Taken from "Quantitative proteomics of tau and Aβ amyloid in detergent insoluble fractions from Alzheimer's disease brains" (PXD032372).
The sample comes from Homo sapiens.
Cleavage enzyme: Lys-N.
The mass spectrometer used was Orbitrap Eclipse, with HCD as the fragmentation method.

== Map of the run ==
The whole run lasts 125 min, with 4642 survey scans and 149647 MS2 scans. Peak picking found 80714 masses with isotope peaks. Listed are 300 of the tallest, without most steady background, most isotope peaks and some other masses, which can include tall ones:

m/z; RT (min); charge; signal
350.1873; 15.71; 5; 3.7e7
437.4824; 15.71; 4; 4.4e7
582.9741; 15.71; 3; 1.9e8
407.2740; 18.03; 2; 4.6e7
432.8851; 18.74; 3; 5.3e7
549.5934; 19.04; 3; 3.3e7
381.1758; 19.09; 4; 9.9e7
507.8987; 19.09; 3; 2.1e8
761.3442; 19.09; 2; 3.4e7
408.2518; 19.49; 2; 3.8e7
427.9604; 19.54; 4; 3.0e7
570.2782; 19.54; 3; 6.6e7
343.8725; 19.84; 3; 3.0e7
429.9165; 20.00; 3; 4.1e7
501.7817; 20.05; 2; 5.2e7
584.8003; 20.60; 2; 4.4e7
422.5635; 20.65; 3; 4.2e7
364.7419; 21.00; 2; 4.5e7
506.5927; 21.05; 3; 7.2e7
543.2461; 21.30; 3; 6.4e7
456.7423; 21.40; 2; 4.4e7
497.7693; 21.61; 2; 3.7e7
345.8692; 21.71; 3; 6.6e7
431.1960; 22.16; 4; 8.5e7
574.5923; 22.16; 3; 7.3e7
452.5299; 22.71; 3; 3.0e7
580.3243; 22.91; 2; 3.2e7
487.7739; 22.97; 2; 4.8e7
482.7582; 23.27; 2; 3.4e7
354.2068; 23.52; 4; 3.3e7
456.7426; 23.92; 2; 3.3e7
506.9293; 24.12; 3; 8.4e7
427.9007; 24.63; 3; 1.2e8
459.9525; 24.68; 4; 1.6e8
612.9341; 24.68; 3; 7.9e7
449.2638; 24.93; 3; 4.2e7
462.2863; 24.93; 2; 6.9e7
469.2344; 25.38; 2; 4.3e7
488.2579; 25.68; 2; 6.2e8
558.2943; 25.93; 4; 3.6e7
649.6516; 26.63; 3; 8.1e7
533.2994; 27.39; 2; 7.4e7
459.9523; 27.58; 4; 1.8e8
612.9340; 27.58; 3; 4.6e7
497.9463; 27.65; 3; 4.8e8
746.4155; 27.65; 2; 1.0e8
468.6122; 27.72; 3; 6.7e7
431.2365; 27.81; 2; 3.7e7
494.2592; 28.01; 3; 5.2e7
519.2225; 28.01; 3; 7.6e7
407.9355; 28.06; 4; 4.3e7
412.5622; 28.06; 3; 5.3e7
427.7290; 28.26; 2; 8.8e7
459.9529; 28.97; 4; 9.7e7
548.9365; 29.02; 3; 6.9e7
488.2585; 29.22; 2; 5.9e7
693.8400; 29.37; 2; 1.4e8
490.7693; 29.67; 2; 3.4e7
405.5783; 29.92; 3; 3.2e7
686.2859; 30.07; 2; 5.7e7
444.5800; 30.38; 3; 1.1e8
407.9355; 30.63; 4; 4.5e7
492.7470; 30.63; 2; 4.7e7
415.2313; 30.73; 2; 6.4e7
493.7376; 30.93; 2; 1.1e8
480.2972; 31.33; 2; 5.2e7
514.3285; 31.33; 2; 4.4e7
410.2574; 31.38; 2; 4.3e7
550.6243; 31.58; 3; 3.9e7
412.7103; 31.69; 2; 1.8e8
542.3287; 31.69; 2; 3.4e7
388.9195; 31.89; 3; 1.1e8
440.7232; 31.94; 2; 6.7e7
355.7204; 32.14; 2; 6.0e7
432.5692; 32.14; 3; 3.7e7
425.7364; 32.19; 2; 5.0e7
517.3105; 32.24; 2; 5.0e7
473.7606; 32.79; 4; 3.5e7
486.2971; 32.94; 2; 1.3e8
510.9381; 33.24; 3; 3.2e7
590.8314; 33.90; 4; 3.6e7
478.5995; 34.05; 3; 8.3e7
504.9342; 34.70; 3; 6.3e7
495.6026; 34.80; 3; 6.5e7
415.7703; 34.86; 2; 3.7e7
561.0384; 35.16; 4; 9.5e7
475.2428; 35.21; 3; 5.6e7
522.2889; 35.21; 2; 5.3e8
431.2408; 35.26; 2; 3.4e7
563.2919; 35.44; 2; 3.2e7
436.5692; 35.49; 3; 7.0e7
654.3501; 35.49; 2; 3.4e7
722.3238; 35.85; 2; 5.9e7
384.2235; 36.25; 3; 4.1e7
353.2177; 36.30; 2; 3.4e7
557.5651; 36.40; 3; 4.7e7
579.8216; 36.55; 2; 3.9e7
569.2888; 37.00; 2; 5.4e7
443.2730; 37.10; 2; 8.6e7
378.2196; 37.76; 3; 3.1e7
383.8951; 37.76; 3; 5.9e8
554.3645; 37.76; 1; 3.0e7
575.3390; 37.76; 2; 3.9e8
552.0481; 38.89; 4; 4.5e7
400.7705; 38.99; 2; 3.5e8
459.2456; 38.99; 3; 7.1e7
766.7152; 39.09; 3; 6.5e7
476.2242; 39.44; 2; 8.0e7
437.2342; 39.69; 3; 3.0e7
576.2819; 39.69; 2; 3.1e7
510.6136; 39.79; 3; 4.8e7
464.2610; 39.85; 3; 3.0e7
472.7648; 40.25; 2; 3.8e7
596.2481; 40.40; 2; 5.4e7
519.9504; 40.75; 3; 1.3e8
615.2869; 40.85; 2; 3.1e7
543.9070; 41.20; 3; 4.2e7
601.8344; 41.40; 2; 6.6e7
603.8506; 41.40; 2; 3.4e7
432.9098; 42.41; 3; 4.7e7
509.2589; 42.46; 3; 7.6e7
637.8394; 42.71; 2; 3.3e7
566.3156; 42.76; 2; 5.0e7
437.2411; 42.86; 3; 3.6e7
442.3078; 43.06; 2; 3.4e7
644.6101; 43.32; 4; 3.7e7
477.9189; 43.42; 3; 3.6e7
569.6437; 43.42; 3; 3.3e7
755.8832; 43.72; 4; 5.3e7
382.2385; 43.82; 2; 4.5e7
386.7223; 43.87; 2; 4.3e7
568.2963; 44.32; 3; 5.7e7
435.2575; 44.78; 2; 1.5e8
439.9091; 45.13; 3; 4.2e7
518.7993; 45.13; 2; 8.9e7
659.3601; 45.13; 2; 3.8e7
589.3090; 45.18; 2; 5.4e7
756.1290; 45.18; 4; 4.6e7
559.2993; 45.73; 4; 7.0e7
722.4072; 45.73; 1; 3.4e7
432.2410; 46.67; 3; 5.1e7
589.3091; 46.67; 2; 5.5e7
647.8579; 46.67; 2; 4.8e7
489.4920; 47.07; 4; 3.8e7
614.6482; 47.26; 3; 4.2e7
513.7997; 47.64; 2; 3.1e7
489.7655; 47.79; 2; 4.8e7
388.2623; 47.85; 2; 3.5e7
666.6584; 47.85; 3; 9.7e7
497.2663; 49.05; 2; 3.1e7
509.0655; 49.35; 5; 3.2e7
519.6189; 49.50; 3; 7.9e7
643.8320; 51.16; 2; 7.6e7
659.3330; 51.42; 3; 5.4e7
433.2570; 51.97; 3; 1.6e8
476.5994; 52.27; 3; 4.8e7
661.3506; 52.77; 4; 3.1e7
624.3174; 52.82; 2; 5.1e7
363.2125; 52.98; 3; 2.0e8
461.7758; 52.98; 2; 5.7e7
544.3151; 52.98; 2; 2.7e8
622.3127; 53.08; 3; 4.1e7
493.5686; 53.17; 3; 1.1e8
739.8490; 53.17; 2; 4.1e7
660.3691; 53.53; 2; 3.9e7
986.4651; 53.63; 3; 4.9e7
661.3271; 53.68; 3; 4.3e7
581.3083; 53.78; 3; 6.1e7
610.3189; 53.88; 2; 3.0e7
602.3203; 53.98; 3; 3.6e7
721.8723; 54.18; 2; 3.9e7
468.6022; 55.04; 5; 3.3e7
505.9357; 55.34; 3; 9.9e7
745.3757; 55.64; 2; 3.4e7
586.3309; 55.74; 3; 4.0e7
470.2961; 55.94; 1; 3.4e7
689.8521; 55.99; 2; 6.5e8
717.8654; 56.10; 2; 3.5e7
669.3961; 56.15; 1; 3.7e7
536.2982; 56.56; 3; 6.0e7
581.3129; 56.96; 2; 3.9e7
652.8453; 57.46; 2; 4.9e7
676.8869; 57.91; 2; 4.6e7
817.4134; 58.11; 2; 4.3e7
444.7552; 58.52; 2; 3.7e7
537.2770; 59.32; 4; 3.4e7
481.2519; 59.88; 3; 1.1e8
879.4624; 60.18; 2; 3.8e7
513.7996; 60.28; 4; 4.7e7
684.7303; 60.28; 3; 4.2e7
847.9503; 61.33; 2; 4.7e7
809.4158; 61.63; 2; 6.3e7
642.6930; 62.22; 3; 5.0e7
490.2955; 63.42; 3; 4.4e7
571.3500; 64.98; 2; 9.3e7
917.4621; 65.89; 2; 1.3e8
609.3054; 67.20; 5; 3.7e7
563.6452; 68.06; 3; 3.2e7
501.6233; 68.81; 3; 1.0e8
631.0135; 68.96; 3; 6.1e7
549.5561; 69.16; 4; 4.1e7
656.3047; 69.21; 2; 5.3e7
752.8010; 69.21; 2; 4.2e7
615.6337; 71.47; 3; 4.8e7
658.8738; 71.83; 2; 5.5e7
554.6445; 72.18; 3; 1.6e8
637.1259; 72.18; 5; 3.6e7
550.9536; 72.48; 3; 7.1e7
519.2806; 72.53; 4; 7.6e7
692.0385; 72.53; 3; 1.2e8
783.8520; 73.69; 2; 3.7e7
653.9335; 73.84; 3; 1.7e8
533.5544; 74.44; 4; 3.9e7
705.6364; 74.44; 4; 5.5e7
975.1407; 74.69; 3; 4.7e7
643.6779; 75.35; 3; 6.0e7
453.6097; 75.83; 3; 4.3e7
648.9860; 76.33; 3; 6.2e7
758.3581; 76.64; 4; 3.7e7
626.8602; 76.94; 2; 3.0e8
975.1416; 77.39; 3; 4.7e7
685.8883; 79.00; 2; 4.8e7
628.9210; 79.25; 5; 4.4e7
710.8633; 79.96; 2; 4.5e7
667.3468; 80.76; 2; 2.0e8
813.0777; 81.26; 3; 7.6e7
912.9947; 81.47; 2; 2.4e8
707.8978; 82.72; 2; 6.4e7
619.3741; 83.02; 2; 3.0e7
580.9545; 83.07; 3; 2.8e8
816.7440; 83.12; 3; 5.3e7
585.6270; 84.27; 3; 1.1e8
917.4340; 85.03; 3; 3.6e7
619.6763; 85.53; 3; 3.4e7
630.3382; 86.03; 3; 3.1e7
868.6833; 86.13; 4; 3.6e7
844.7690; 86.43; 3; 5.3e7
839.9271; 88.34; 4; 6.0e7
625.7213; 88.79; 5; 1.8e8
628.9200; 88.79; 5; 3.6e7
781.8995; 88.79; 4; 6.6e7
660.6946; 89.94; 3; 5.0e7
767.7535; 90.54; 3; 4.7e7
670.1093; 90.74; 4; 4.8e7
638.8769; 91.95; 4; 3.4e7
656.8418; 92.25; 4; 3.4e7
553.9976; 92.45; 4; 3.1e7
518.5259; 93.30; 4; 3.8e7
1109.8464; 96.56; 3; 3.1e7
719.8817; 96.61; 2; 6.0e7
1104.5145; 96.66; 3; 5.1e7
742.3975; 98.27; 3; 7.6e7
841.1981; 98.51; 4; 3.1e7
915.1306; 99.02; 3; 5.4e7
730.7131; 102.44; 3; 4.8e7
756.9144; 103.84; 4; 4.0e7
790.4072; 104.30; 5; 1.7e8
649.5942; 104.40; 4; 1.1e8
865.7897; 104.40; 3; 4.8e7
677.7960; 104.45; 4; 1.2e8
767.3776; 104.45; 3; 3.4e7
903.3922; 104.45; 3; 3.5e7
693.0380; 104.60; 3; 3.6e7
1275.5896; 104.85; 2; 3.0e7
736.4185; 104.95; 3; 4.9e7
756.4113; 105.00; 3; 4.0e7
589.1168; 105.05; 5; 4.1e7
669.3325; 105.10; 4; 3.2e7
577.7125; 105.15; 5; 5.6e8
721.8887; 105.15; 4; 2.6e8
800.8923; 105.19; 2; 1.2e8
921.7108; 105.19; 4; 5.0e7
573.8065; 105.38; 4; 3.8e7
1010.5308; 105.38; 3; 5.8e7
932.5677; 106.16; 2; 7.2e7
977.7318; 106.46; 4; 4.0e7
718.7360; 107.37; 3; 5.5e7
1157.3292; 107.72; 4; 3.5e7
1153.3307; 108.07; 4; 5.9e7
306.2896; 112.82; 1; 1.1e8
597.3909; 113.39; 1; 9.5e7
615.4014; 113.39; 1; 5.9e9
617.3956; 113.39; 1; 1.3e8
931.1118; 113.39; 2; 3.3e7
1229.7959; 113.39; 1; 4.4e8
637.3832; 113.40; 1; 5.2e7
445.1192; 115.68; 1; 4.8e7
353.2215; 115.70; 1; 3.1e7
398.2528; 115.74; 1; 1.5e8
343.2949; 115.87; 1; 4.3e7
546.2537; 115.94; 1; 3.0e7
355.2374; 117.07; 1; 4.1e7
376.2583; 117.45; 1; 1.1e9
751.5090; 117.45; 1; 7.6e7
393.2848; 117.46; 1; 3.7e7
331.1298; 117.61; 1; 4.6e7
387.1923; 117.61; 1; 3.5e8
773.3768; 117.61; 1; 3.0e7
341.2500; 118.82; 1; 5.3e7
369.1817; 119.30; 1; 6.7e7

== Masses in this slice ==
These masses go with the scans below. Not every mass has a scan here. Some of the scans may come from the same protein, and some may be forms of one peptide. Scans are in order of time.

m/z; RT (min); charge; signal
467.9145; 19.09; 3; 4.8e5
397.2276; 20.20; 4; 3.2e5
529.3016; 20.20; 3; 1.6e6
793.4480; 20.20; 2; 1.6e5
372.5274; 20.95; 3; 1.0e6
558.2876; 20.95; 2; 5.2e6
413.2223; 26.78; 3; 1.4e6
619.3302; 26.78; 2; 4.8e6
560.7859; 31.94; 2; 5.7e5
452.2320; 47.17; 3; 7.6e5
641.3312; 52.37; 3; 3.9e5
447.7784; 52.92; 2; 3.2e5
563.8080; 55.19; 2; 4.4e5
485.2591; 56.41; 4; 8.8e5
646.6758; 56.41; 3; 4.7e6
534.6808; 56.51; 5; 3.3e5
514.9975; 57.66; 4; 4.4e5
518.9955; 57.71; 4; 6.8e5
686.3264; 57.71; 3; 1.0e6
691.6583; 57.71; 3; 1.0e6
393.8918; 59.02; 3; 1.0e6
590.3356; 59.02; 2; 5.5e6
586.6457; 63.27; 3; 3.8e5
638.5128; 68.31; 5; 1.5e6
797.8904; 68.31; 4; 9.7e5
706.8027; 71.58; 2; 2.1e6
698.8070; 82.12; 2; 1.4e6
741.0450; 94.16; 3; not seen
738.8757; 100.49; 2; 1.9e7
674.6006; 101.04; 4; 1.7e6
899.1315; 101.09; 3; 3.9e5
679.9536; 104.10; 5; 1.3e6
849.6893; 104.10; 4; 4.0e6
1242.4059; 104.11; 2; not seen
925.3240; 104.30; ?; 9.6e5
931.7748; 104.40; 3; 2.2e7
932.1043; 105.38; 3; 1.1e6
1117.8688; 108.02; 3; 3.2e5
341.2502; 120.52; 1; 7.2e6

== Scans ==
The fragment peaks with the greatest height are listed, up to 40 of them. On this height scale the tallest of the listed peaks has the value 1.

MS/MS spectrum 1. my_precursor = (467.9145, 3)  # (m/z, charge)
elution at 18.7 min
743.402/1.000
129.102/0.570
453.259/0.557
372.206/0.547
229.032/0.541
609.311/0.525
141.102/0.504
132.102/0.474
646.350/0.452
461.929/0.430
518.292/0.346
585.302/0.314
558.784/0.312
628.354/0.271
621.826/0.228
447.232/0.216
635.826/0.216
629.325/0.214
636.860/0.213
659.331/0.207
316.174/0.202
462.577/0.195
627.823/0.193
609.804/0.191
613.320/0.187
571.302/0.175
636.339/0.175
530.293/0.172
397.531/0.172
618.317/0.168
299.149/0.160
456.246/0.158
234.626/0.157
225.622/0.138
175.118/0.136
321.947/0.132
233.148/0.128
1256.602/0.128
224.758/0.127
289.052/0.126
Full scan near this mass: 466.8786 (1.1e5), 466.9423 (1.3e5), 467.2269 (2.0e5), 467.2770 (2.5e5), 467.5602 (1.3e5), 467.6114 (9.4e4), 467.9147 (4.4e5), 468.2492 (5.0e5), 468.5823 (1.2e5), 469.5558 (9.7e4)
Call: KTKD(+57.02)EPQRETL
Match confidence: 30%
Close rivals: KTK(+57.02)DEPQRETL (30%); KTKDE(+57.02)PQRETL (10%); (+57.02)-KTKDEPQRETL (5%)
The fragments leave the site open.
Peak labels (first sequence): {"y6": 743.402, "y6^2+": 372.206, "y1": 132.102, "y5": 646.350, "y4": 518.292, "b9^2+": 585.302, "b10^2+": 635.826, "y5-17": 629.325, "b5": 659.331, "b4": 530.293, "y2": 233.148, "y10-17": 1256.602}

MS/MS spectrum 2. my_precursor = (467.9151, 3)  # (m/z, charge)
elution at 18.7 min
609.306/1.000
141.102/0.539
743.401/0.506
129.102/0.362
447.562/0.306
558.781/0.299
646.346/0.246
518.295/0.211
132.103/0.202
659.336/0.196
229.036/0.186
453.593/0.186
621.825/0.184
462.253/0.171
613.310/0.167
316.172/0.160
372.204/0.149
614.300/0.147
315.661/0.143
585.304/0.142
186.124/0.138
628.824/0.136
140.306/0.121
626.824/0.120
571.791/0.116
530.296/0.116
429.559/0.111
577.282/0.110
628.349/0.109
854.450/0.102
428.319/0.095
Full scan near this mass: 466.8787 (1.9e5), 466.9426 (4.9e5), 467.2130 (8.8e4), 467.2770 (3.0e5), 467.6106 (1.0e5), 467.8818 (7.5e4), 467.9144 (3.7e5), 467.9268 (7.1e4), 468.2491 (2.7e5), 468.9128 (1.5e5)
Call: (+57.02)-KTKDEPQRETL
Match confidence: 35%
Close rivals: KTKD(+57.02)EPQRETL (15%); KTK(+57.02)DEPQRETL (15%); K(+57.02)TKDEPQRETL (10%)
The fragments leave the site open.
Peak labels (first sequence): {"y6": 743.401, "y5": 646.346, "y4": 518.295, "y1": 132.103, "b5": 659.336, "y6^2+": 372.204, "b9^2+": 585.304, "b1": 186.124, "b10-18^2+": 626.824, "b4": 530.296, "y5-18": 628.349, "y7-18": 854.450}

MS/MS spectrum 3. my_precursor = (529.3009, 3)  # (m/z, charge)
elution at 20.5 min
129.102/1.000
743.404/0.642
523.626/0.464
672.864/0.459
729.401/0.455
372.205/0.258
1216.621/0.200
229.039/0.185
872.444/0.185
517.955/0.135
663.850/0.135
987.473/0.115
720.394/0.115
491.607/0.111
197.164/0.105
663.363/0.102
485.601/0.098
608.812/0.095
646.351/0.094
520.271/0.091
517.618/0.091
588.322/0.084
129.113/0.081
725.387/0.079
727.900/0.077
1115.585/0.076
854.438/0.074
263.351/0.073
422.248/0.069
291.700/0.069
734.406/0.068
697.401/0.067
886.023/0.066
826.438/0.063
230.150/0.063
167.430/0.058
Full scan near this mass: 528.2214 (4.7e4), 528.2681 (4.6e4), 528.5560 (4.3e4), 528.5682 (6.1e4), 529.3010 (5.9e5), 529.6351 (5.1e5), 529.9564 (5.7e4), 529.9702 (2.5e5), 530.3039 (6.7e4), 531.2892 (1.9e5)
Call: KLKTKDEPQRETL
Match confidence: 99%
Peak labels: {"y6": 743.404, "p-17^3+": 523.626, "y11^2+": 672.864, "y12^2+": 729.401, "y6^2+": 372.205, "y10": 1216.621, "y7": 872.444, "y11-18^2+": 663.850, "y8": 987.473, "y12-18^2+": 720.394, "y10^2+": 608.812, "y5": 646.351, "R immonium": 129.113, "y6-18": 725.387, "b12^2+": 727.900, "y7-18": 854.438, "b7^2+": 422.248, "b5-17^2+": 291.700, "internal KT": 230.150}

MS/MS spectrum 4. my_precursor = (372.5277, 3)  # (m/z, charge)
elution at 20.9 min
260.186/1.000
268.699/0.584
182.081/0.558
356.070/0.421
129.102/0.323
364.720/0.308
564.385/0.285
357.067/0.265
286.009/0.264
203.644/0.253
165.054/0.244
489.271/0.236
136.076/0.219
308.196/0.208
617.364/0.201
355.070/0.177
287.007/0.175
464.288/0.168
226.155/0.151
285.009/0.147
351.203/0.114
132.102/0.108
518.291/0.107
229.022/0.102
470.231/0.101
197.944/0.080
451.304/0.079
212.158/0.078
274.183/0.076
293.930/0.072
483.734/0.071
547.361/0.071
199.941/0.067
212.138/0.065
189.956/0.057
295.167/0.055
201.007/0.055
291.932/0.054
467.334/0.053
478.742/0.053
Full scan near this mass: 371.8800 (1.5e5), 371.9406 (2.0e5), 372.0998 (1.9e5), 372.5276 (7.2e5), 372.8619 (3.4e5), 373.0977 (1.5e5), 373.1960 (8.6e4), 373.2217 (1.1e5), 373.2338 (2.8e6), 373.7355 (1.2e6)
Call: KDEPQRETL
Match confidence: 90%
Peak labels: {"y1": 132.102, "y4": 518.291, "b4": 470.231, "b8-18^2+": 483.734}

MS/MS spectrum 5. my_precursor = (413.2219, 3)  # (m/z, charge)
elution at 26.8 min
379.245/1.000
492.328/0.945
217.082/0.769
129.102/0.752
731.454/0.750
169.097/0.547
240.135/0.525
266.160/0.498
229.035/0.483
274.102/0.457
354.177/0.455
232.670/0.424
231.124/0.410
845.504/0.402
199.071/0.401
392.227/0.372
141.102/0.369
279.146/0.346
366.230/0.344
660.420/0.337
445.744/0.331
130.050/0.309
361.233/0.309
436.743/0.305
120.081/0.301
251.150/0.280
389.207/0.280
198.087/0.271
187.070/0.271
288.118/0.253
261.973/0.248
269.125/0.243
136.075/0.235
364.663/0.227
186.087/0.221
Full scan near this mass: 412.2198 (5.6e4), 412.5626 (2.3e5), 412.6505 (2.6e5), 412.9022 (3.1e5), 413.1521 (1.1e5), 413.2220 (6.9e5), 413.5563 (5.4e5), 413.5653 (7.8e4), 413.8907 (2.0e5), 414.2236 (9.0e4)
Call: KHLIPAANTGES
Match confidence: 99%
Peak labels: {"b3": 379.245, "b4": 492.328, "y2-18": 217.082, "b7": 731.454, "internal PAA": 240.135, "b2": 266.160, "y3-18": 274.102, "internal PAAN": 354.177, "b8": 845.504, "b7^2+": 366.230, "b6": 660.420, "b3-18": 361.233, "internal TGE": 288.118}

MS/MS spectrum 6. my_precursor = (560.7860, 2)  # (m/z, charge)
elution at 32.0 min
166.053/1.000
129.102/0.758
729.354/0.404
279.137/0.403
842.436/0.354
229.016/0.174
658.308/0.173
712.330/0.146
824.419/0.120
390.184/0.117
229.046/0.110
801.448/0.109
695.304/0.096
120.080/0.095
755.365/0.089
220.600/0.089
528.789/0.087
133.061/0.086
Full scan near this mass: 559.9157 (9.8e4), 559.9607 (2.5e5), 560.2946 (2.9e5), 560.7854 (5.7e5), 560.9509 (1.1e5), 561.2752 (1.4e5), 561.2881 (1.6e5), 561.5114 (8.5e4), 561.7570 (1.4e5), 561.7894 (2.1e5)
Call: KETNNAAIIM(+15.99)
Match confidence: 90%
Peak labels: {"y1": 166.053, "b7": 729.354, "y2": 279.137, "b8": 842.436, "b6": 658.308, "b7-17": 712.330, "b8-18": 824.419, "p-64^2+": 528.789}

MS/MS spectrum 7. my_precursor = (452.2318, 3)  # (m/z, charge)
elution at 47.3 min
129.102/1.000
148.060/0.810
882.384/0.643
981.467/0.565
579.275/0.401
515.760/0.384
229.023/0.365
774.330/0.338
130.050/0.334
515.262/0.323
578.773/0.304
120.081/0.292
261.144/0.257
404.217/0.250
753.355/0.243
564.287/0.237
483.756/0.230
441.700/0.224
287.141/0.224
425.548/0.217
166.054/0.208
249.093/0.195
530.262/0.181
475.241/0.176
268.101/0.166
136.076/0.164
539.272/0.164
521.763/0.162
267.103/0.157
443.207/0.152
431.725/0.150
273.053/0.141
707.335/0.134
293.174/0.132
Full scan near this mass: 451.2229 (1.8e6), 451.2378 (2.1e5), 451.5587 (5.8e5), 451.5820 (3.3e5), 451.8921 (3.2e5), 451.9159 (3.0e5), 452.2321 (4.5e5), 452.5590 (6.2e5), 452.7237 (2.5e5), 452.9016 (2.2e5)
Call: KHTDAAEEVLLE
Match confidence: 90%
Peak labels: {"y1": 148.060, "b8": 882.384, "b9": 981.467, "y1-18": 130.050, "y2": 261.144, "b7": 753.355, "b8^2+": 441.700, "b10-17^2+": 539.272}

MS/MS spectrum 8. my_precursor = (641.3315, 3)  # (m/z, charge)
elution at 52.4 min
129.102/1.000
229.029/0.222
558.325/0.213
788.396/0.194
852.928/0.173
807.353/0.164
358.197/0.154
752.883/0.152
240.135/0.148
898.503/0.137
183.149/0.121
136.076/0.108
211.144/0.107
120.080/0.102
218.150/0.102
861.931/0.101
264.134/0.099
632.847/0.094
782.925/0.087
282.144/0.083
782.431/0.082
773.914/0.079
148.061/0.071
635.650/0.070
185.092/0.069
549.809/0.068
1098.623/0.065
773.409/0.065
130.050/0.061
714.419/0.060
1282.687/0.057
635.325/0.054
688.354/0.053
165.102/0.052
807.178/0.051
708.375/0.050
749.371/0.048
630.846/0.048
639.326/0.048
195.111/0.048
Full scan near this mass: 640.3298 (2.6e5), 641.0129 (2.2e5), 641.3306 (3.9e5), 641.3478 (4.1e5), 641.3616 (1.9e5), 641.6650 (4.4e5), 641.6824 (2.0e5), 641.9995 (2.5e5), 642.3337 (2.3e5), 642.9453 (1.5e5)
Call: KAFC(+57.02)AGGDIRVISEAEKA
Match confidence: 90%
Peak labels: {"y10^2+": 558.325, "b15^2+": 788.396, "b16^2+": 852.928, "b8": 807.353, "b14^2+": 752.883, "F immonium": 120.080, "y2": 218.150, "y16^2+": 861.931, "p-17^3+": 635.650, "y10-17^2+": 549.809, "y10-17": 1098.623, "p-18^3+": 635.325, "b13^2+": 688.354, "b3-18^2+": 165.102, "y14^2+": 708.375}

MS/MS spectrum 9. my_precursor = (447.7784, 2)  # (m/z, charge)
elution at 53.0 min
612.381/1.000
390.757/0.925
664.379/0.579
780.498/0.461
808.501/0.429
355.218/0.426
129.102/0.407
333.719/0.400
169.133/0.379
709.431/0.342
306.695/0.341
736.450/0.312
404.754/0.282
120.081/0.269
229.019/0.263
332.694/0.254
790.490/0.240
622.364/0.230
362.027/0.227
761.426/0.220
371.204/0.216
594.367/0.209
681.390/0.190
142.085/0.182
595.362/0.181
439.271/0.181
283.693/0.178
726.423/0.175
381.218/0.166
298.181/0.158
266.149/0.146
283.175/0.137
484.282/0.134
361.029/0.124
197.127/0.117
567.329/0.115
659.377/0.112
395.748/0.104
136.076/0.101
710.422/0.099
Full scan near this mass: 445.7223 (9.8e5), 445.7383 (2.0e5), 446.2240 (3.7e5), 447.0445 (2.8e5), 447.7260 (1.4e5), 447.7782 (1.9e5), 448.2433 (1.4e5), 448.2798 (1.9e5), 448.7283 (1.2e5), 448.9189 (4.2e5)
Call: unassigned

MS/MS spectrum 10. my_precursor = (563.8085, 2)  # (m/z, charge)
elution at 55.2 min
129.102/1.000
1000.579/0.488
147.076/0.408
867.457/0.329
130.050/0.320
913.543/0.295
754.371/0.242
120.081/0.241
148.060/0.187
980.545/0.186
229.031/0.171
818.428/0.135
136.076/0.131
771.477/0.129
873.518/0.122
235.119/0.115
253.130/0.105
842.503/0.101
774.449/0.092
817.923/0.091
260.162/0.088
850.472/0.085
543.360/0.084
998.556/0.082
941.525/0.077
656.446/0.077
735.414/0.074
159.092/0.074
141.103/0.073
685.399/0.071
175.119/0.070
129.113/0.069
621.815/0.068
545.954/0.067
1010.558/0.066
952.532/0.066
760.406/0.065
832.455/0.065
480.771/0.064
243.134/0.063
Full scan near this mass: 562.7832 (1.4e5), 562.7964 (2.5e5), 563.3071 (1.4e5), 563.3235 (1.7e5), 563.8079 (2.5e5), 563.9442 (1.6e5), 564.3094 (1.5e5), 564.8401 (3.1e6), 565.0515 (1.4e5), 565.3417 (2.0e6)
Call: KGVEAGPDLLQ
Match confidence: 90%
Peak labels: {"y1": 147.076, "b9": 867.457, "y1-17": 130.050, "b8": 754.371, "b10": 980.545, "y2": 260.162, "y2-17": 243.134}

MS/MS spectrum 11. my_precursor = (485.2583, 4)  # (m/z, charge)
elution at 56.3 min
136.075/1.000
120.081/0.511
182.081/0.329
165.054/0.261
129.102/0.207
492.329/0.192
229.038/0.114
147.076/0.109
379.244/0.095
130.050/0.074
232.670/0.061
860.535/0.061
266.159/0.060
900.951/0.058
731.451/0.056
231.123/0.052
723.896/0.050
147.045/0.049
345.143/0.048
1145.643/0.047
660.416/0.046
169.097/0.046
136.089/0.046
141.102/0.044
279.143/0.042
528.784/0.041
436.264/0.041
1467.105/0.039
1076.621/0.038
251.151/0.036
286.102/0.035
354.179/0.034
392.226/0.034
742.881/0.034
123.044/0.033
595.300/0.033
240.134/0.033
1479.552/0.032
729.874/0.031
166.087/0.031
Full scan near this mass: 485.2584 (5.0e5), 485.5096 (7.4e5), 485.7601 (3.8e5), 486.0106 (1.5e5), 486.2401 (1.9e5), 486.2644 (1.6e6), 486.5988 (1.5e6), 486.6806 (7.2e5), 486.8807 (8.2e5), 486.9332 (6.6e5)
Against scan 5, the neutral mass is about 700.36 Da heavier. The peaks in common include that scan's b2, b3, b4, b6 and b7.
Call: KHLIPAANTGESKVFYY
Match confidence: 99%
Peak labels: {"Y immonium": 136.075, "F immonium": 120.081, "y1": 182.081, "b4": 492.329, "b3": 379.244, "b2": 266.159, "b7": 731.451, "b14^2+": 723.896, "y2": 345.143, "b6": 660.416, "internal PA": 169.097, "internal PA-28": 141.102, "internal HL": 251.151, "internal PAAN": 354.179, "internal PAA": 240.134}

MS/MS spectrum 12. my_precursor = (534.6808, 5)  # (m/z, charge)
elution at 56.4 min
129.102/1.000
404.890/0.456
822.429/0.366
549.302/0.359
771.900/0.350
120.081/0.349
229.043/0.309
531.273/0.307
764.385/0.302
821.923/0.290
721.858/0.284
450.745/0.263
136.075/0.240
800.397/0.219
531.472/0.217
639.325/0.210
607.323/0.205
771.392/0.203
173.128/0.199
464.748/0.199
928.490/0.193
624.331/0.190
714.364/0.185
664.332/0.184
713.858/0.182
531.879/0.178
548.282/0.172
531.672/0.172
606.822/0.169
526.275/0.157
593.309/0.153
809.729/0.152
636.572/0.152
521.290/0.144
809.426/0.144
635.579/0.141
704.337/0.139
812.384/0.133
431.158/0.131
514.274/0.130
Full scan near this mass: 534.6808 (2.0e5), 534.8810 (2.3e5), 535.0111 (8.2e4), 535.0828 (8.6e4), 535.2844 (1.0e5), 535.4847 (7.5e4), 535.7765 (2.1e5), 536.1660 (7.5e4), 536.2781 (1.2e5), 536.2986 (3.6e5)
Call: KLDRSGDGVVTVDDLRGVYSGRAHP
Match confidence: 90%
Peak labels: {"y11^3+": 404.890, "y15^2+ isotope": 822.429, "y14^2+ isotope": 771.900, "p-17^5+": 531.273, "y15^2+": 821.923, "y13^2+": 721.858, "Y immonium": 136.075, "p-17^5+ isotope": 531.472, "y11^2+ isotope": 607.323, "y14^2+": 771.392, "b9^2+": 464.748, "b9": 928.490, "y6": 624.331, "y15^3+": 548.282, "p-17^5+ 2nd isotope": 531.672, "y11^2+": 606.822, "b8-17": 812.384, "b10^2+": 514.274}

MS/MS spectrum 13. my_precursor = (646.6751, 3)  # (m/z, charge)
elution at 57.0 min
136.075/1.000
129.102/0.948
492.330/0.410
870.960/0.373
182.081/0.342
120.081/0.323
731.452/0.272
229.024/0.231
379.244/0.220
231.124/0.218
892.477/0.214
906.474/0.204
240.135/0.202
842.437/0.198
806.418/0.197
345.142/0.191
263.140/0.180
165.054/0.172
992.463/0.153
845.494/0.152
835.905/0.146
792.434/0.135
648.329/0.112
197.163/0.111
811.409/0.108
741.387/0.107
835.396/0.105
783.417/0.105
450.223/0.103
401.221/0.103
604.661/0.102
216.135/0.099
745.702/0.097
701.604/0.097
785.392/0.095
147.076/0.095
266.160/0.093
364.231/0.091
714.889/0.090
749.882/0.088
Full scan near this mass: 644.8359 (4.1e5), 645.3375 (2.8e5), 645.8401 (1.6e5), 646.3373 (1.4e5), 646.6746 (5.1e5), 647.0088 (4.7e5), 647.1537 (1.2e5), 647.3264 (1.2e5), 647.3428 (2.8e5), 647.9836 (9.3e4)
The same neutral mass as scan 11, at another charge. Recurring here: scan 11's b2, b3, b4, b7, y1 and y2.
Call: KHLIPAANTGESKVFYY
Match confidence: 99%
Peak labels: {"Y immonium": 136.075, "b4": 492.330, "y1": 182.081, "F immonium": 120.081, "b7": 731.452, "b3": 379.244, "internal PAA": 240.135, "y2": 345.142, "y8": 992.463, "b8": 845.494, "internal SK": 216.135, "b2": 266.160, "internal HLI": 364.231, "b14-18^2+": 714.889}

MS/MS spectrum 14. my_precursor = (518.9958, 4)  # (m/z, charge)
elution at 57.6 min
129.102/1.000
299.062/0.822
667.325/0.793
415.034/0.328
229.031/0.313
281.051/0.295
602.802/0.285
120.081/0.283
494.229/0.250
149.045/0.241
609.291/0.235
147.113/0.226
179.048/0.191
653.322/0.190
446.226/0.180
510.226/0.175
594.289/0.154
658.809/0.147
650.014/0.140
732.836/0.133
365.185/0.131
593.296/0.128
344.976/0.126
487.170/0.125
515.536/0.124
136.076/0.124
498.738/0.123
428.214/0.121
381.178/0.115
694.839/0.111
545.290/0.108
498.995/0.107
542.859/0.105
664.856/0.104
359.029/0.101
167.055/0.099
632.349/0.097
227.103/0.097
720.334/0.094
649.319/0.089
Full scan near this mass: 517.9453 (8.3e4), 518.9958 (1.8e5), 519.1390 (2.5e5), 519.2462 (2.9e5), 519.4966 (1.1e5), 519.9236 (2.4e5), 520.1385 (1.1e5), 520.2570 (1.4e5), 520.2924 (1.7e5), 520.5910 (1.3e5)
Call: KLAEQAERYDEMVESM(+15.99)K
Match confidence: 65%
Close rivals: KLAEQAERYDEM(+15.99)VESMK (25%)
The fragments leave the site open.
Peak labels (first sequence): {"y1-18": 129.102, "b11^2+": 667.325, "b10^2+": 602.802, "y5": 609.291, "y1": 147.113, "y4-64": 446.226, "y4": 510.226, "b10-17^2+": 594.289, "b11-17^2+": 658.809, "b12^2+": 732.836, "Y immonium": 136.076, "y3": 381.178, "b9^2+": 545.290}

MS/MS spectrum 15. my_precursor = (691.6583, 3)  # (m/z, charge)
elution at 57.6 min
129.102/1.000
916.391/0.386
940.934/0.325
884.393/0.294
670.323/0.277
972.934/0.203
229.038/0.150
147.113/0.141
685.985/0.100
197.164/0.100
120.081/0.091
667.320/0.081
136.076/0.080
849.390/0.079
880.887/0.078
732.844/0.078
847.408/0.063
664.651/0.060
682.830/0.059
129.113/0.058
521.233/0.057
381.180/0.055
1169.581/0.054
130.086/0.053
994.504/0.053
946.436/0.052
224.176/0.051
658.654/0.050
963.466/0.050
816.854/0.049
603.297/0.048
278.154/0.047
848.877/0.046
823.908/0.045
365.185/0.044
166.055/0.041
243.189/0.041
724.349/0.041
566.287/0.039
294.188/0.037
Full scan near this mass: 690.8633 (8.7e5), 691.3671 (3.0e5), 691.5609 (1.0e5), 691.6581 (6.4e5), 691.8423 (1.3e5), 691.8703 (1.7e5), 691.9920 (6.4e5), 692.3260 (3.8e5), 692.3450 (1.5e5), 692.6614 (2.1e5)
Call: KLAEQAERYDEM(+15.99)VESMK
Match confidence: 75%
Close rivals: KLAEQAERYDEMVESM(+15.99)K (15%)
The fragments leave the site open.
Peak labels (first sequence): {"y1-18": 129.102, "y15^2+": 916.391, "y16-64^2+": 940.934, "y15-64^2+": 884.393, "p-64^3+": 670.323, "y16^2+": 972.934, "y1": 147.113, "p-17^3+": 685.985, "b11^2+": 667.320, "Y immonium": 136.076, "y14^2+": 880.887, "R immonium": 129.113, "y1-17": 130.086, "b2-18": 224.176, "y2": 278.154, "y14-64^2+": 848.877, "y3": 365.185}

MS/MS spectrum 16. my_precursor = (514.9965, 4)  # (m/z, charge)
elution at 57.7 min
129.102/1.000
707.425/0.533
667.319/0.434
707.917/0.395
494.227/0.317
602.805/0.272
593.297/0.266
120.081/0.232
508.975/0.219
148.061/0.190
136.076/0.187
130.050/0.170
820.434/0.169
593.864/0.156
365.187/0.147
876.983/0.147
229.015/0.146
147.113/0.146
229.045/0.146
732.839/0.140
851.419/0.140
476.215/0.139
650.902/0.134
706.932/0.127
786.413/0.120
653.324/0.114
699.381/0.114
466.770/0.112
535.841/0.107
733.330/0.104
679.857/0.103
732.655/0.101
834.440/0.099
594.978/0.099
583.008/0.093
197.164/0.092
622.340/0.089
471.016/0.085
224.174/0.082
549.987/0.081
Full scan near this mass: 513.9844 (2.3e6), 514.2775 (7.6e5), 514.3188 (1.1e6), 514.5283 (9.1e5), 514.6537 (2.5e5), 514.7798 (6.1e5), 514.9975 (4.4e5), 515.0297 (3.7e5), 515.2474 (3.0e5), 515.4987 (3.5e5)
Call: KLAEQAERYDEMVESMK
Match confidence: 90%
Peak labels: {"y1-18": 129.102, "b11^2+": 667.319, "y4": 494.227, "b10^2+": 602.805, "y5": 593.297, "Y immonium": 136.076, "y3": 365.187, "y1": 147.113, "b12^2+": 732.839, "y4-18": 476.215, "b2-18": 224.174}

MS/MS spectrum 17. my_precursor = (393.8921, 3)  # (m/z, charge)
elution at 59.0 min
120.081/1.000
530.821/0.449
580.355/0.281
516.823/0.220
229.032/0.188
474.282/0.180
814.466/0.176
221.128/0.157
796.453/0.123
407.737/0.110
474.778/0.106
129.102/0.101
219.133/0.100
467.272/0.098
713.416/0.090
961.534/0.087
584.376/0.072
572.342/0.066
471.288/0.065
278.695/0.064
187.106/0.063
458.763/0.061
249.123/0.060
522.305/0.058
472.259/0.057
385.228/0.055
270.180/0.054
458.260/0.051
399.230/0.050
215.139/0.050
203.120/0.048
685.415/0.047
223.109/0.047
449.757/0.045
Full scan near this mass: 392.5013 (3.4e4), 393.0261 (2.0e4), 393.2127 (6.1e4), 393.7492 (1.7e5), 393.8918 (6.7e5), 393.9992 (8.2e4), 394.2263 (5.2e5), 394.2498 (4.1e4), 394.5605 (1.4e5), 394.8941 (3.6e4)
Call: KKDVLETFTV
Match confidence: 99%
Peak labels: {"F immonium": 120.081, "b7": 814.466, "internal TF-28": 221.128, "b7-18": 796.453, "b7^2+": 407.737, "b2^2+": 129.102, "y2": 219.133, "b6": 713.416, "b8": 961.534, "b5": 584.376, "b4": 471.288, "internal TF": 249.123}

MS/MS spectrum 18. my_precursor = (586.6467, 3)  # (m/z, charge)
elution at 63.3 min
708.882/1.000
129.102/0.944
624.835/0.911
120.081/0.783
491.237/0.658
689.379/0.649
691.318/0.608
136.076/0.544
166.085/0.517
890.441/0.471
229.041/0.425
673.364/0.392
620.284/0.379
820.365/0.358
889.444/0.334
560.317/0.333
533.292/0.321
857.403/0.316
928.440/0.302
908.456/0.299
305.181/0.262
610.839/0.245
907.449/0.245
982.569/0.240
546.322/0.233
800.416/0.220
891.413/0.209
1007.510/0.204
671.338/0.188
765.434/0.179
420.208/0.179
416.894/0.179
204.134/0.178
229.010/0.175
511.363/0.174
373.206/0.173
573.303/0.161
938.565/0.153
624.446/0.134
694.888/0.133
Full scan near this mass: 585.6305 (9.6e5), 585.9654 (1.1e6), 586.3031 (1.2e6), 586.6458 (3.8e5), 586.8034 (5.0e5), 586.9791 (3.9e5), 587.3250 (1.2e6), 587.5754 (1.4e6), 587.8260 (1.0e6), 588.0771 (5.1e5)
Call: KLGLVLDQAEAEGVC(+57.02)R
Match confidence: 90%
Peak labels: {"y4": 491.237, "y6": 691.318, "y5": 620.284, "y7": 820.365, "y8": 891.413, "b5": 511.363, "b9": 938.565, "b6": 624.446}
Probable second peptide in the scan: KRLEAELAAHEPAIQGVLDTGK (4+), giving y2 204.134, y3 305.181, y4 420.208, y5 533.292, b9 982.569

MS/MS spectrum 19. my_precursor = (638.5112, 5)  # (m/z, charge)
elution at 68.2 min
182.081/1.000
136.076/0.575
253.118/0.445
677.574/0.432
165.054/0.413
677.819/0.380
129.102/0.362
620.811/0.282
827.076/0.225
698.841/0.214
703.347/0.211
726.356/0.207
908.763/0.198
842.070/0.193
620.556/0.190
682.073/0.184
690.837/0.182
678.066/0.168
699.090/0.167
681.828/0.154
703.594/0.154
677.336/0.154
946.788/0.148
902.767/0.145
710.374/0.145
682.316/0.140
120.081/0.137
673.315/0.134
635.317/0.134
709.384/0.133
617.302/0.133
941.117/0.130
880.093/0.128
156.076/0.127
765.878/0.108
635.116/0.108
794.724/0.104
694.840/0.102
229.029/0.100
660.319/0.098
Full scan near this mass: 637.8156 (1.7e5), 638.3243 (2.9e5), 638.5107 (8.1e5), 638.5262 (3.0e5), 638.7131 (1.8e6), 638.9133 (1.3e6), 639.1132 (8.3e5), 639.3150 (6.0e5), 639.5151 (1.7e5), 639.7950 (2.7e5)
Call: KGDYHRYLAEFATGNDRKEAAENSLVAY
Match confidence: 60%
Peak labels: {"y1": 182.081, "Y immonium": 136.076, "y2": 253.118, "b12^2+": 726.356, "b24^3+": 908.763, "b11^2+": 690.837, "b11-18^2+": 681.828, "F immonium": 120.081, "b10^2+": 617.302}

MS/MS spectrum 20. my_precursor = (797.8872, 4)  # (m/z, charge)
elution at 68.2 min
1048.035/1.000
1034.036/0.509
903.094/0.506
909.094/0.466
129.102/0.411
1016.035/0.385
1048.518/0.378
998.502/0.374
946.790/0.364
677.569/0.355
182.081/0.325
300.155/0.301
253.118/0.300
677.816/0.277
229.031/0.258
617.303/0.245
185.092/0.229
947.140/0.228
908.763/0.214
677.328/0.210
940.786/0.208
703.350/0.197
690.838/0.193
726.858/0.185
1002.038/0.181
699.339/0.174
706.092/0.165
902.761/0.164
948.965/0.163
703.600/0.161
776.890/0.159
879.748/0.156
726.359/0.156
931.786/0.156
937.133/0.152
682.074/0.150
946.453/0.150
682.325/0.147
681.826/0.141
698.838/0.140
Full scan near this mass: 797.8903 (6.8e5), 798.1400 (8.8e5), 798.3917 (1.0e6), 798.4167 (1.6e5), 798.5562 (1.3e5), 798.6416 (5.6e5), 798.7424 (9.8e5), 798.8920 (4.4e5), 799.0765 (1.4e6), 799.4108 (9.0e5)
Call: KGDYHRYLAEFATGNDRKEAAENSLVAY
Match confidence: 90%
Peak labels: {"b24^3+ isotope": 909.094, "b25^3+ isotope": 946.790, "y1": 182.081, "y2": 253.118, "b10^2+": 617.303, "b24^3+": 908.763, "b11^2+": 690.838, "b12^2+ isotope": 726.858, "b23^3+": 879.748, "b12^2+": 726.359, "b25^3+": 946.453, "b11-17^2+": 682.325, "b11-18^2+": 681.826}

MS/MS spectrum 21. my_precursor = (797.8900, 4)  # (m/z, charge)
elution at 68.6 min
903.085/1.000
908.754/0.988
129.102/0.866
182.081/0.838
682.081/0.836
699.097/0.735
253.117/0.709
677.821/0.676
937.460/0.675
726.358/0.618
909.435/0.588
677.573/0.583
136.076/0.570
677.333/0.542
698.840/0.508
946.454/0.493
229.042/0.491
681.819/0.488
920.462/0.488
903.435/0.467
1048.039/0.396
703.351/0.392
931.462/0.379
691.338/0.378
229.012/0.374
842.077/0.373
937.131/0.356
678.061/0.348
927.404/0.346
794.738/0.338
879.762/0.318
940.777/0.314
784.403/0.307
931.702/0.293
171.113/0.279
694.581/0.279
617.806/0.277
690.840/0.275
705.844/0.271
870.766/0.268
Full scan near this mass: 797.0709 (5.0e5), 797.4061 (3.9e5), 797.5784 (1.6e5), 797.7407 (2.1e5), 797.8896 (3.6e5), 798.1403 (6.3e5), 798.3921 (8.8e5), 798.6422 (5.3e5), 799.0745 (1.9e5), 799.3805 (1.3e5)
The same precursor as scan 20 and at about the same time. The peaks in common include that scan's b11^2+, b12^2+, b23^3+, b24^3+, b25^3+, y1 and y2.
Call: KGDYHRYLAEFATGNDRKEAAENSLVAY
Match confidence: 90%
Peak labels: {"b24^3+": 908.754, "y1": 182.081, "y2": 253.117, "y9": 937.460, "b12^2+": 726.358, "Y immonium": 136.076, "b25^3+": 946.454, "b11^2+ isotope": 691.338, "b23^3+": 879.762, "b11^2+": 690.840}

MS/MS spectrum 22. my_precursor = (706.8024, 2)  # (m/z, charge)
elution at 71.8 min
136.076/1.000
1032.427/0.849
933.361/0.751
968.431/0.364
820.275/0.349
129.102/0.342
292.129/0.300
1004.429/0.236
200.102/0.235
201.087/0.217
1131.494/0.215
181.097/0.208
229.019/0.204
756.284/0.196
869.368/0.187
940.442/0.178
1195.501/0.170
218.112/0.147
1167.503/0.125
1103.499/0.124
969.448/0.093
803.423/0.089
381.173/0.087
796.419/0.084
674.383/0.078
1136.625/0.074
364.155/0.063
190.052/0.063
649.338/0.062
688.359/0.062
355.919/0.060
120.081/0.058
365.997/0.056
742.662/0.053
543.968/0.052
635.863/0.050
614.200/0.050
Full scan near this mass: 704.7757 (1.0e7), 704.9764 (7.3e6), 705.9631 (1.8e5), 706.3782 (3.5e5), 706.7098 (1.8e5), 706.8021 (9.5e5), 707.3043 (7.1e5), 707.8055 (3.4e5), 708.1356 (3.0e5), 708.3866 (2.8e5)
Call: (+42.01)-M(+15.99)DDREDLVYQA
Match confidence: 99%
Peak labels: {"Y immonium": 136.076, "b8": 1032.427, "b7": 933.361, "b8-64": 968.431, "b6": 820.275, "internal YQ": 292.129, "a8": 1004.429, "y2-18": 200.102, "y2-17": 201.087, "b9-64": 1131.494, "b9": 1195.501, "y2": 218.112, "y3": 381.173, "y3-17": 364.155, "b1": 190.052}

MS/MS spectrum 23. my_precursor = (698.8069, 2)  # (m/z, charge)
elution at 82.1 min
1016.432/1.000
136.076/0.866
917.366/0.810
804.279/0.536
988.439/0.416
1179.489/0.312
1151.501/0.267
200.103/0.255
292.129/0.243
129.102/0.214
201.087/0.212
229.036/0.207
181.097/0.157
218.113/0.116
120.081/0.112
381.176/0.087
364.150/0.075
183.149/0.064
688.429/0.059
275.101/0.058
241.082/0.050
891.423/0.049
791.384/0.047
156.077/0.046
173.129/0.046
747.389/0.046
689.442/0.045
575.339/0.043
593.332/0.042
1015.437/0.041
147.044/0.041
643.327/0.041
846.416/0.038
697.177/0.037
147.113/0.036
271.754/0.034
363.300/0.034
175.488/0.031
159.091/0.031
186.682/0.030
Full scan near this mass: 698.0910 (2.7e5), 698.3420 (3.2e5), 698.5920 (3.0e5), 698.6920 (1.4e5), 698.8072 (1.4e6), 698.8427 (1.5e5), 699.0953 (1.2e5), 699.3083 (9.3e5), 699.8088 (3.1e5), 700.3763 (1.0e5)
Compared with scan 22, this peptide measures about 15.99 Da lighter. Recurring here: that scan's y2 and y3. Shifted by that mass: that scan's b6 to 804.279, b7 to 917.366, b8 to 1016.432, b9 to 1179.489.
Call: (+42.01)-MDDREDLVYQA
Match confidence: 90%
Peak labels: {"b8": 1016.432, "Y immonium": 136.076, "b7": 917.366, "b6": 804.279, "a8": 988.439, "b9": 1179.489, "a9": 1151.501, "y2-18": 200.103, "internal YQ": 292.129, "y2-17": 201.087, "y2": 218.113, "y3": 381.176, "y3-17": 364.150, "y5": 593.332}

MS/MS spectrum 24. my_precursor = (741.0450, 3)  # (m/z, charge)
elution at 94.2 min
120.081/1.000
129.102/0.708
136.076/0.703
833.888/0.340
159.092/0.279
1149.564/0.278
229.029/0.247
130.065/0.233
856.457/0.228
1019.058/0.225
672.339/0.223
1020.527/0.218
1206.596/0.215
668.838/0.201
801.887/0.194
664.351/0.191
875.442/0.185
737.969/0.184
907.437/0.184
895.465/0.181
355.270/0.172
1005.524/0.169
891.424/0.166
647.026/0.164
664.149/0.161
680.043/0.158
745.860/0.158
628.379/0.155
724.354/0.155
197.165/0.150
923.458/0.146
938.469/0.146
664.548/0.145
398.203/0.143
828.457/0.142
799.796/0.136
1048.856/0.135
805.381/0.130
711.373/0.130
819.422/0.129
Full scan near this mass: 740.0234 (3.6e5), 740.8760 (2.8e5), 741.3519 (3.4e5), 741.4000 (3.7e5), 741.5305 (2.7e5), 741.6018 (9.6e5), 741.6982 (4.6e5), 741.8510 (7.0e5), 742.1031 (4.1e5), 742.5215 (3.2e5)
Call: KILC(+57.02)LSNNQIEM(+15.99)ITGLEDL isolated at M+1
Match confidence: 40%
Peak labels: {"y10": 1149.564, "y8": 907.437, "b3": 355.270, "b5": 628.379}

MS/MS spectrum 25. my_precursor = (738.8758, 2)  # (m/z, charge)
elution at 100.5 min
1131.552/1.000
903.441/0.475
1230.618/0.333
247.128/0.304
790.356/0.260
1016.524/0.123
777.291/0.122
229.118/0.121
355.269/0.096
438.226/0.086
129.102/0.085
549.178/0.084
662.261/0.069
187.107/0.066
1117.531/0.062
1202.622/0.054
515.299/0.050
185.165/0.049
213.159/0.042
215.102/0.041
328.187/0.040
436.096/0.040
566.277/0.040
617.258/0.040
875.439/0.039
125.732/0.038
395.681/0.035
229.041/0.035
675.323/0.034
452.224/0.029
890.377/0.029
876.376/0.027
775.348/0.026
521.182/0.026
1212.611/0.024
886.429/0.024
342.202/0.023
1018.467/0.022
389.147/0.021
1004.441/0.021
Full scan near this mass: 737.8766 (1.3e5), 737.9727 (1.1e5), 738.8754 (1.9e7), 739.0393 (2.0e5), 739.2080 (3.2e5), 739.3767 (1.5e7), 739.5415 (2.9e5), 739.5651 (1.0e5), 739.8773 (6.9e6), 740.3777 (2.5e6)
Call: KLIC(+57.02)C(+57.02)DILDVLD
Match confidence: 99%
Peak labels: {"b9": 1131.552, "b7": 903.441, "b10": 1230.618, "y2": 247.128, "b6": 790.356, "b8": 1016.524, "y2-18": 229.118, "b3": 355.269, "internal IC(+57.02)C(+57.02)D": 549.178, "internal DV-28": 187.107, "a10": 1202.622, "b4": 515.299, "internal VL-28": 185.165, "internal VL": 213.159, "internal DV": 215.102, "y3-18": 328.187, "internal C(+57.02)C(+57.02)D": 436.096, "b9^2+": 566.277, "a7": 875.439, "b6^2+": 395.681, "b5": 675.323, "b7^2+": 452.224, "b10-18": 1212.611, "internal DIL": 342.202, "internal C(+57.02)DI": 389.147}

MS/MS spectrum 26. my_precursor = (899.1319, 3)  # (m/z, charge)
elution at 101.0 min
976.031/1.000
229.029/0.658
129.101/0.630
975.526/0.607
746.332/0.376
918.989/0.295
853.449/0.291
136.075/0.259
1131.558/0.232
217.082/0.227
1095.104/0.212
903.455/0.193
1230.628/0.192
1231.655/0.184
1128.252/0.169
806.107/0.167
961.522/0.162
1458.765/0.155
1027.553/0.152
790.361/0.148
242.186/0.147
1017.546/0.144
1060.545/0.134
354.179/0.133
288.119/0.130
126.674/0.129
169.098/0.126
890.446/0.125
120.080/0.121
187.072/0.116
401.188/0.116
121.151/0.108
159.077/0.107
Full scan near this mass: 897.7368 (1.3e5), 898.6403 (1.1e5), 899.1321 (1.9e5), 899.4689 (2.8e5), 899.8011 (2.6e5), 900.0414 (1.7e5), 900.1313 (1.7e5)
Compared with scan 25, the neutral mass is about 1218.64 Da heavier. Recurring here: that scan's b6, b7, b9 and b10.
Call: KLIC(+57.02)C(+57.02)DILDVLDKHLIPAANTGES
Match confidence: 90%
Peak labels: {"b16^2+ isotope": 976.031, "b16^2+": 975.526, "y8": 746.332, "b15^2+": 918.989, "b14-18^2+": 853.449, "b9": 1131.558, "y2-18": 217.082, "b19^2+": 1095.104, "b7": 903.455, "b10": 1230.628, "b6": 790.361, "b2": 242.186, "internal PAAN": 354.179, "internal TGE": 288.119}

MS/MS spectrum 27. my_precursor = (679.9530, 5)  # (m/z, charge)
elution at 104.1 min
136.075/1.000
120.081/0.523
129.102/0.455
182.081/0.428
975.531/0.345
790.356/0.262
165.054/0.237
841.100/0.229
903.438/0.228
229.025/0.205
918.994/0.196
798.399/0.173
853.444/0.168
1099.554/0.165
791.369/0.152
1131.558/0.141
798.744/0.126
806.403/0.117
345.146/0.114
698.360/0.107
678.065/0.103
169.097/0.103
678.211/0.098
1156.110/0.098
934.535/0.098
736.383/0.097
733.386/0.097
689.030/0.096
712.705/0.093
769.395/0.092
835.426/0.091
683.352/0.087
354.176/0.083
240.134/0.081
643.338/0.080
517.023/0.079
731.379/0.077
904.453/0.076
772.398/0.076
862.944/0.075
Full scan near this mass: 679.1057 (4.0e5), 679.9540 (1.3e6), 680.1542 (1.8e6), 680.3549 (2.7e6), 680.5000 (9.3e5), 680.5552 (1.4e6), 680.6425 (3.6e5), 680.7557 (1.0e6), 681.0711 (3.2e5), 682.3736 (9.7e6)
Against scan 26, the neutral mass is about 700.35 Da heavier. Shared peaks include that scan's b6, b7, b9, b15^2+ and b16^2+.
Call: KLIC(+57.02)C(+57.02)DILDVLDKHLIPAANTGESKVFYY
Match confidence: 90%
Peak labels: {"Y immonium": 136.075, "F immonium": 120.081, "y1": 182.081, "b16^2+": 975.531, "b6": 790.356, "b7": 903.438, "b15^2+": 918.994, "b14-18^2+": 853.444, "b9": 1131.558, "y6": 806.403, "y2": 345.146, "internal PA": 169.097, "internal PAAN": 354.176, "internal PAA": 240.134}

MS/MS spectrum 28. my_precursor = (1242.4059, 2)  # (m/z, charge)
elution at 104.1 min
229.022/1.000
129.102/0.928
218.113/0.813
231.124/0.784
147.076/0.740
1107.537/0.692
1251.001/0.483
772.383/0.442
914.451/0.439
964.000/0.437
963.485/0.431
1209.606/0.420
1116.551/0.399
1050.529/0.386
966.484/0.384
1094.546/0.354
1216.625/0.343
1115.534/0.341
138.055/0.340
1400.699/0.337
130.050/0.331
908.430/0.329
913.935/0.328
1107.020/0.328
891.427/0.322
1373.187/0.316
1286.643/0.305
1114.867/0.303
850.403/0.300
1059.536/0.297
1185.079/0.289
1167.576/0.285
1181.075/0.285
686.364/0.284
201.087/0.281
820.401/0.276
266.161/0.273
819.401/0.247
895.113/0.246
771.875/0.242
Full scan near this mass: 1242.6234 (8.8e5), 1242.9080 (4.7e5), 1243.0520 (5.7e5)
Call: none found

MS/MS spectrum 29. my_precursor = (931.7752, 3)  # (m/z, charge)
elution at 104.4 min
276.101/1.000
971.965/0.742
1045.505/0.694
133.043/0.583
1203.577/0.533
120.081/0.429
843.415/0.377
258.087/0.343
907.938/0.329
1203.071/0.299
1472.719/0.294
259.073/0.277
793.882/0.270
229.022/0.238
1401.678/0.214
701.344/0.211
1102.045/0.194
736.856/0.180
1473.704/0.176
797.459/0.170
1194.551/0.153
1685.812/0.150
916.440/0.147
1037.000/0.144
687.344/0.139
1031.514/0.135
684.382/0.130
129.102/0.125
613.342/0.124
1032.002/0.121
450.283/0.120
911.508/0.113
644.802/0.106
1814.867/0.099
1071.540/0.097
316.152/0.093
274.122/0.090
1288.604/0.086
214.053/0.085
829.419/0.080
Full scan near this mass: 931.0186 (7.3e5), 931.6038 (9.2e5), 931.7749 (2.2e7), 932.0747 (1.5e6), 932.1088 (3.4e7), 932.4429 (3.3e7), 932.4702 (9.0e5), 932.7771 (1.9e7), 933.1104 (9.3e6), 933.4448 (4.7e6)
Call: KAIHYALNC(+57.02)C(+57.02)GLAGGVEQFISDIC(+57.02)P
Match confidence: 99%
Peak labels: {"y2": 276.101, "b18^2+": 971.965, "b19^2+": 1045.505, "C(cam) immonium": 133.043, "b22^2+ isotope": 1203.577, "F immonium": 120.081, "b16^2+": 843.415, "b17^2+": 907.938, "b22^2+": 1203.071, "b13": 1472.719, "b15^2+": 793.882, "b12": 1401.678, "b12^2+": 701.344, "b20^2+": 1102.045, "b13^2+": 736.856, "b7": 797.459, "b22-17^2+": 1194.551, "b16": 1685.812, "b19-17^2+": 1037.000, "b6": 684.382, "b5": 613.342, "b4": 450.283, "b8": 911.508, "b11^2+": 644.802, "b17": 1814.867, "b9": 1071.540, "internal ISD": 316.152, "internal IC(+57.02)": 274.122, "b11": 1288.604}

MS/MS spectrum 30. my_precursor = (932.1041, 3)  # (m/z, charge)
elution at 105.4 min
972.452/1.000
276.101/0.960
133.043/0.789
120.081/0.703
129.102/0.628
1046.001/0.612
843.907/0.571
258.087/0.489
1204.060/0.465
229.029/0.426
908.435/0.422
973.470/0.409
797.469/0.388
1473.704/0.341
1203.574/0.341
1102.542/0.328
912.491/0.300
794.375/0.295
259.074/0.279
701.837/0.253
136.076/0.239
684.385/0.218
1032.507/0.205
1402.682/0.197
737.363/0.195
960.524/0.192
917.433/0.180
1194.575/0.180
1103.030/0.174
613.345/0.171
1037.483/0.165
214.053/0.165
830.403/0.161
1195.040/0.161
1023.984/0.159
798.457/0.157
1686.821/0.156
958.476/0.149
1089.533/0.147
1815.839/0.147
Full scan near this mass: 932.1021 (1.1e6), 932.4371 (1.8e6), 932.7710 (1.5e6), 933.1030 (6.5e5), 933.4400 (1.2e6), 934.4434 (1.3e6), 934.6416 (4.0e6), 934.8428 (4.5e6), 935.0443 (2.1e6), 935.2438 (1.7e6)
Against scan 29, the neutral mass is about 0.99 Da heavier. Shared peaks include that scan's b5, b6, b7 and y2. Moved by the same mass, divided by the ion's charge: that scan's b8 to 912.491, b12 to 1402.682, b12^2+ to 701.837, b13 to 1473.704, b13^2+ to 737.363.
Call: KAIHYALN(+0.98)C(+57.02)C(+57.02)GLAGGVEQFISDIC(+57.02)P
Match confidence: 98%
Peak labels: {"b18^2+": 972.452, "y2": 276.101, "C(cam) immonium": 133.043, "F immonium": 120.081, "b19^2+": 1046.001, "b16^2+": 843.907, "b17^2+": 908.435, "b7": 797.469, "b13": 1473.704, "b22^2+": 1203.574, "b20^2+": 1102.542, "b8": 912.491, "b15^2+": 794.375, "b12^2+": 701.837, "Y immonium": 136.076, "b6": 684.385, "b12": 1402.682, "b13^2+": 737.363, "b22-18^2+": 1194.575, "b5": 613.345, "b19-17^2+": 1037.483, "b22-17^2+": 1195.040, "b16": 1686.821, "b17": 1815.839}

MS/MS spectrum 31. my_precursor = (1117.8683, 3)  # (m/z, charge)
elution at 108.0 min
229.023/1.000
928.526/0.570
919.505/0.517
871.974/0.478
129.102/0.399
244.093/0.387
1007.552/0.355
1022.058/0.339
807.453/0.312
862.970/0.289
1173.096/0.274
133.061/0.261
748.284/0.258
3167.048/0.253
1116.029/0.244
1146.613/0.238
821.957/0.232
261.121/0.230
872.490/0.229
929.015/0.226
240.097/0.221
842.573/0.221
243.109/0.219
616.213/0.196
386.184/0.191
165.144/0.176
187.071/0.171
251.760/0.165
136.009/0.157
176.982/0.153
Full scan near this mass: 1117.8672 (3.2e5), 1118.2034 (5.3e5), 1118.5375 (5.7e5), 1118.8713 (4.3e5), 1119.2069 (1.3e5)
Call: KDSTLIMQLLRDNLTLWTSDMQGDGEEQN
Match confidence: 60%
Peak labels: {"b16^2+": 928.526, "b16-18^2+": 919.505, "b15^2+": 871.974, "y2-17": 244.093, "b15-18^2+": 862.970, "b20^2+": 1173.096, "y1": 133.061, "y7": 748.284, "y2": 261.121, "y2-18": 243.109}

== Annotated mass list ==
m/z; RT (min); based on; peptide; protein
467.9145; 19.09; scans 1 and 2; (+57.02)-KTKDEPQRETL (only a guess); CD9, if the peptide is right
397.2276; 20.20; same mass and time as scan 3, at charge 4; KLKTKDEPQRETL; CD9
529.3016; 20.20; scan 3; KLKTKDEPQRETL; CD9
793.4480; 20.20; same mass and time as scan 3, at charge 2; KLKTKDEPQRETL; CD9
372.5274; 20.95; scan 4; KDEPQRETL; CD9
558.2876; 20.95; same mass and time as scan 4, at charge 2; KDEPQRETL; CD9
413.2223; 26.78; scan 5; KHLIPAANTGES; YWHAE
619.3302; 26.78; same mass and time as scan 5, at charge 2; KHLIPAANTGES; YWHAE
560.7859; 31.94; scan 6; KETNNAAIIM(+15.99); GMFB
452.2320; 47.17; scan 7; KHTDAAEEVLLE; HIBCH
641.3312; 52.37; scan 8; KAFC(+57.02)AGGDIRVISEAEKA; HIBCH
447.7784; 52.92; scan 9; not assigned; -
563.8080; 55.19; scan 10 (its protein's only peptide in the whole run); KGVEAGPDLLQ; SYNCRIP (or a close relative) (rests on one peptide)
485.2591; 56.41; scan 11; KHLIPAANTGESKVFYY; YWHAE
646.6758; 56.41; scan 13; KHLIPAANTGESKVFYY; YWHAE
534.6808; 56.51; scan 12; KLDRSGDGVVTVDDLRGVYSGRAHP; CAPS
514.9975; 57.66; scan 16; KLAEQAERYDEMVESMK; YWHAE
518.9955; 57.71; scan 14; KLAEQAERYDEMVESM(+15.99)K (site uncertain); YWHAE
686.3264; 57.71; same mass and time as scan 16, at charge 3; KLAEQAERYDEMVESMK; YWHAE
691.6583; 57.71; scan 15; KLAEQAERYDEM(+15.99)VESMK (site uncertain); YWHAE
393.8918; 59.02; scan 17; KKDVLETFTV; CD9
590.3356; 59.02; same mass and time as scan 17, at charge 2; KKDVLETFTV; CD9
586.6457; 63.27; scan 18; KLGLVLDQAEAEGVC(+57.02)R; CAPS
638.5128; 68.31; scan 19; KGDYHRYLAEFATGNDRKEAAENSLVAY (uncertain); YWHAE, if the peptide is right
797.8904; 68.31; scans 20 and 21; KGDYHRYLAEFATGNDRKEAAENSLVAY; YWHAE
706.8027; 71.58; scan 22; (+42.01)-M(+15.99)DDREDLVYQA; YWHAE
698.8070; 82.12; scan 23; (+42.01)-MDDREDLVYQA; YWHAE
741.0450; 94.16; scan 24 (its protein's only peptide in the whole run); KILC(+57.02)LSNNQIEM(+15.99)ITGLEDL isolated at M+1 (only a guess); LRGUK, if the peptide is right (rests on one peptide)
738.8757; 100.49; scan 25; KLIC(+57.02)C(+57.02)DILDVLD; YWHAE
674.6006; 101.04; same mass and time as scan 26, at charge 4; KLIC(+57.02)C(+57.02)DILDVLDKHLIPAANTGES; YWHAE
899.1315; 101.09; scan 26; KLIC(+57.02)C(+57.02)DILDVLDKHLIPAANTGES; YWHAE
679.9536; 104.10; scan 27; KLIC(+57.02)C(+57.02)DILDVLDKHLIPAANTGESKVFYY; YWHAE
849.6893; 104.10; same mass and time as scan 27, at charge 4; KLIC(+57.02)C(+57.02)DILDVLDKHLIPAANTGESKVFYY; YWHAE
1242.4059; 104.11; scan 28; not assigned; -
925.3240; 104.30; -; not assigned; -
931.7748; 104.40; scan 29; KAIHYALNC(+57.02)C(+57.02)GLAGGVEQFISDIC(+57.02)P; CD9
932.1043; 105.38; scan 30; KAIHYALN(+0.98)C(+57.02)C(+57.02)GLAGGVEQFISDIC(+57.02)P; CD9
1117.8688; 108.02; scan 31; KDSTLIMQLLRDNLTLWTSDMQGDGEEQN (uncertain); YWHAE, if the peptide is right
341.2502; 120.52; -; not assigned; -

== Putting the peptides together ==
- Scans 3, 4, 17, 29 and 30: 4 peptides of CD9 antigen (CD9, P21926). These scans cover residues 131-178 of its 228 residues. Scans 1 and 2 may belong here too.
- Scans 5, 11, 13, 14, 15, 16, 20, 21, 22, 23, 25, 26 and 27: 8 peptides of 14-3-3 protein epsilon (YWHAE, P62258). These scans cover residues 1-28, 94-122 and 125-152 of its 255 residues. Scans 19 and 31 may belong here too.
- Scans 7 and 8: 2 peptides of 3-hydroxyisobutyryl-CoA hydrolase, mitochondrial (HIBCH, Q6NVY1). These scans cover residues 30-41 and 92-109 of its 386 residues.
- Scans 12 and 18: 2 peptides of Calcyphosin (CAPS, Q13938). These scans cover residues 138-153 and 190-214 of its 275 residues.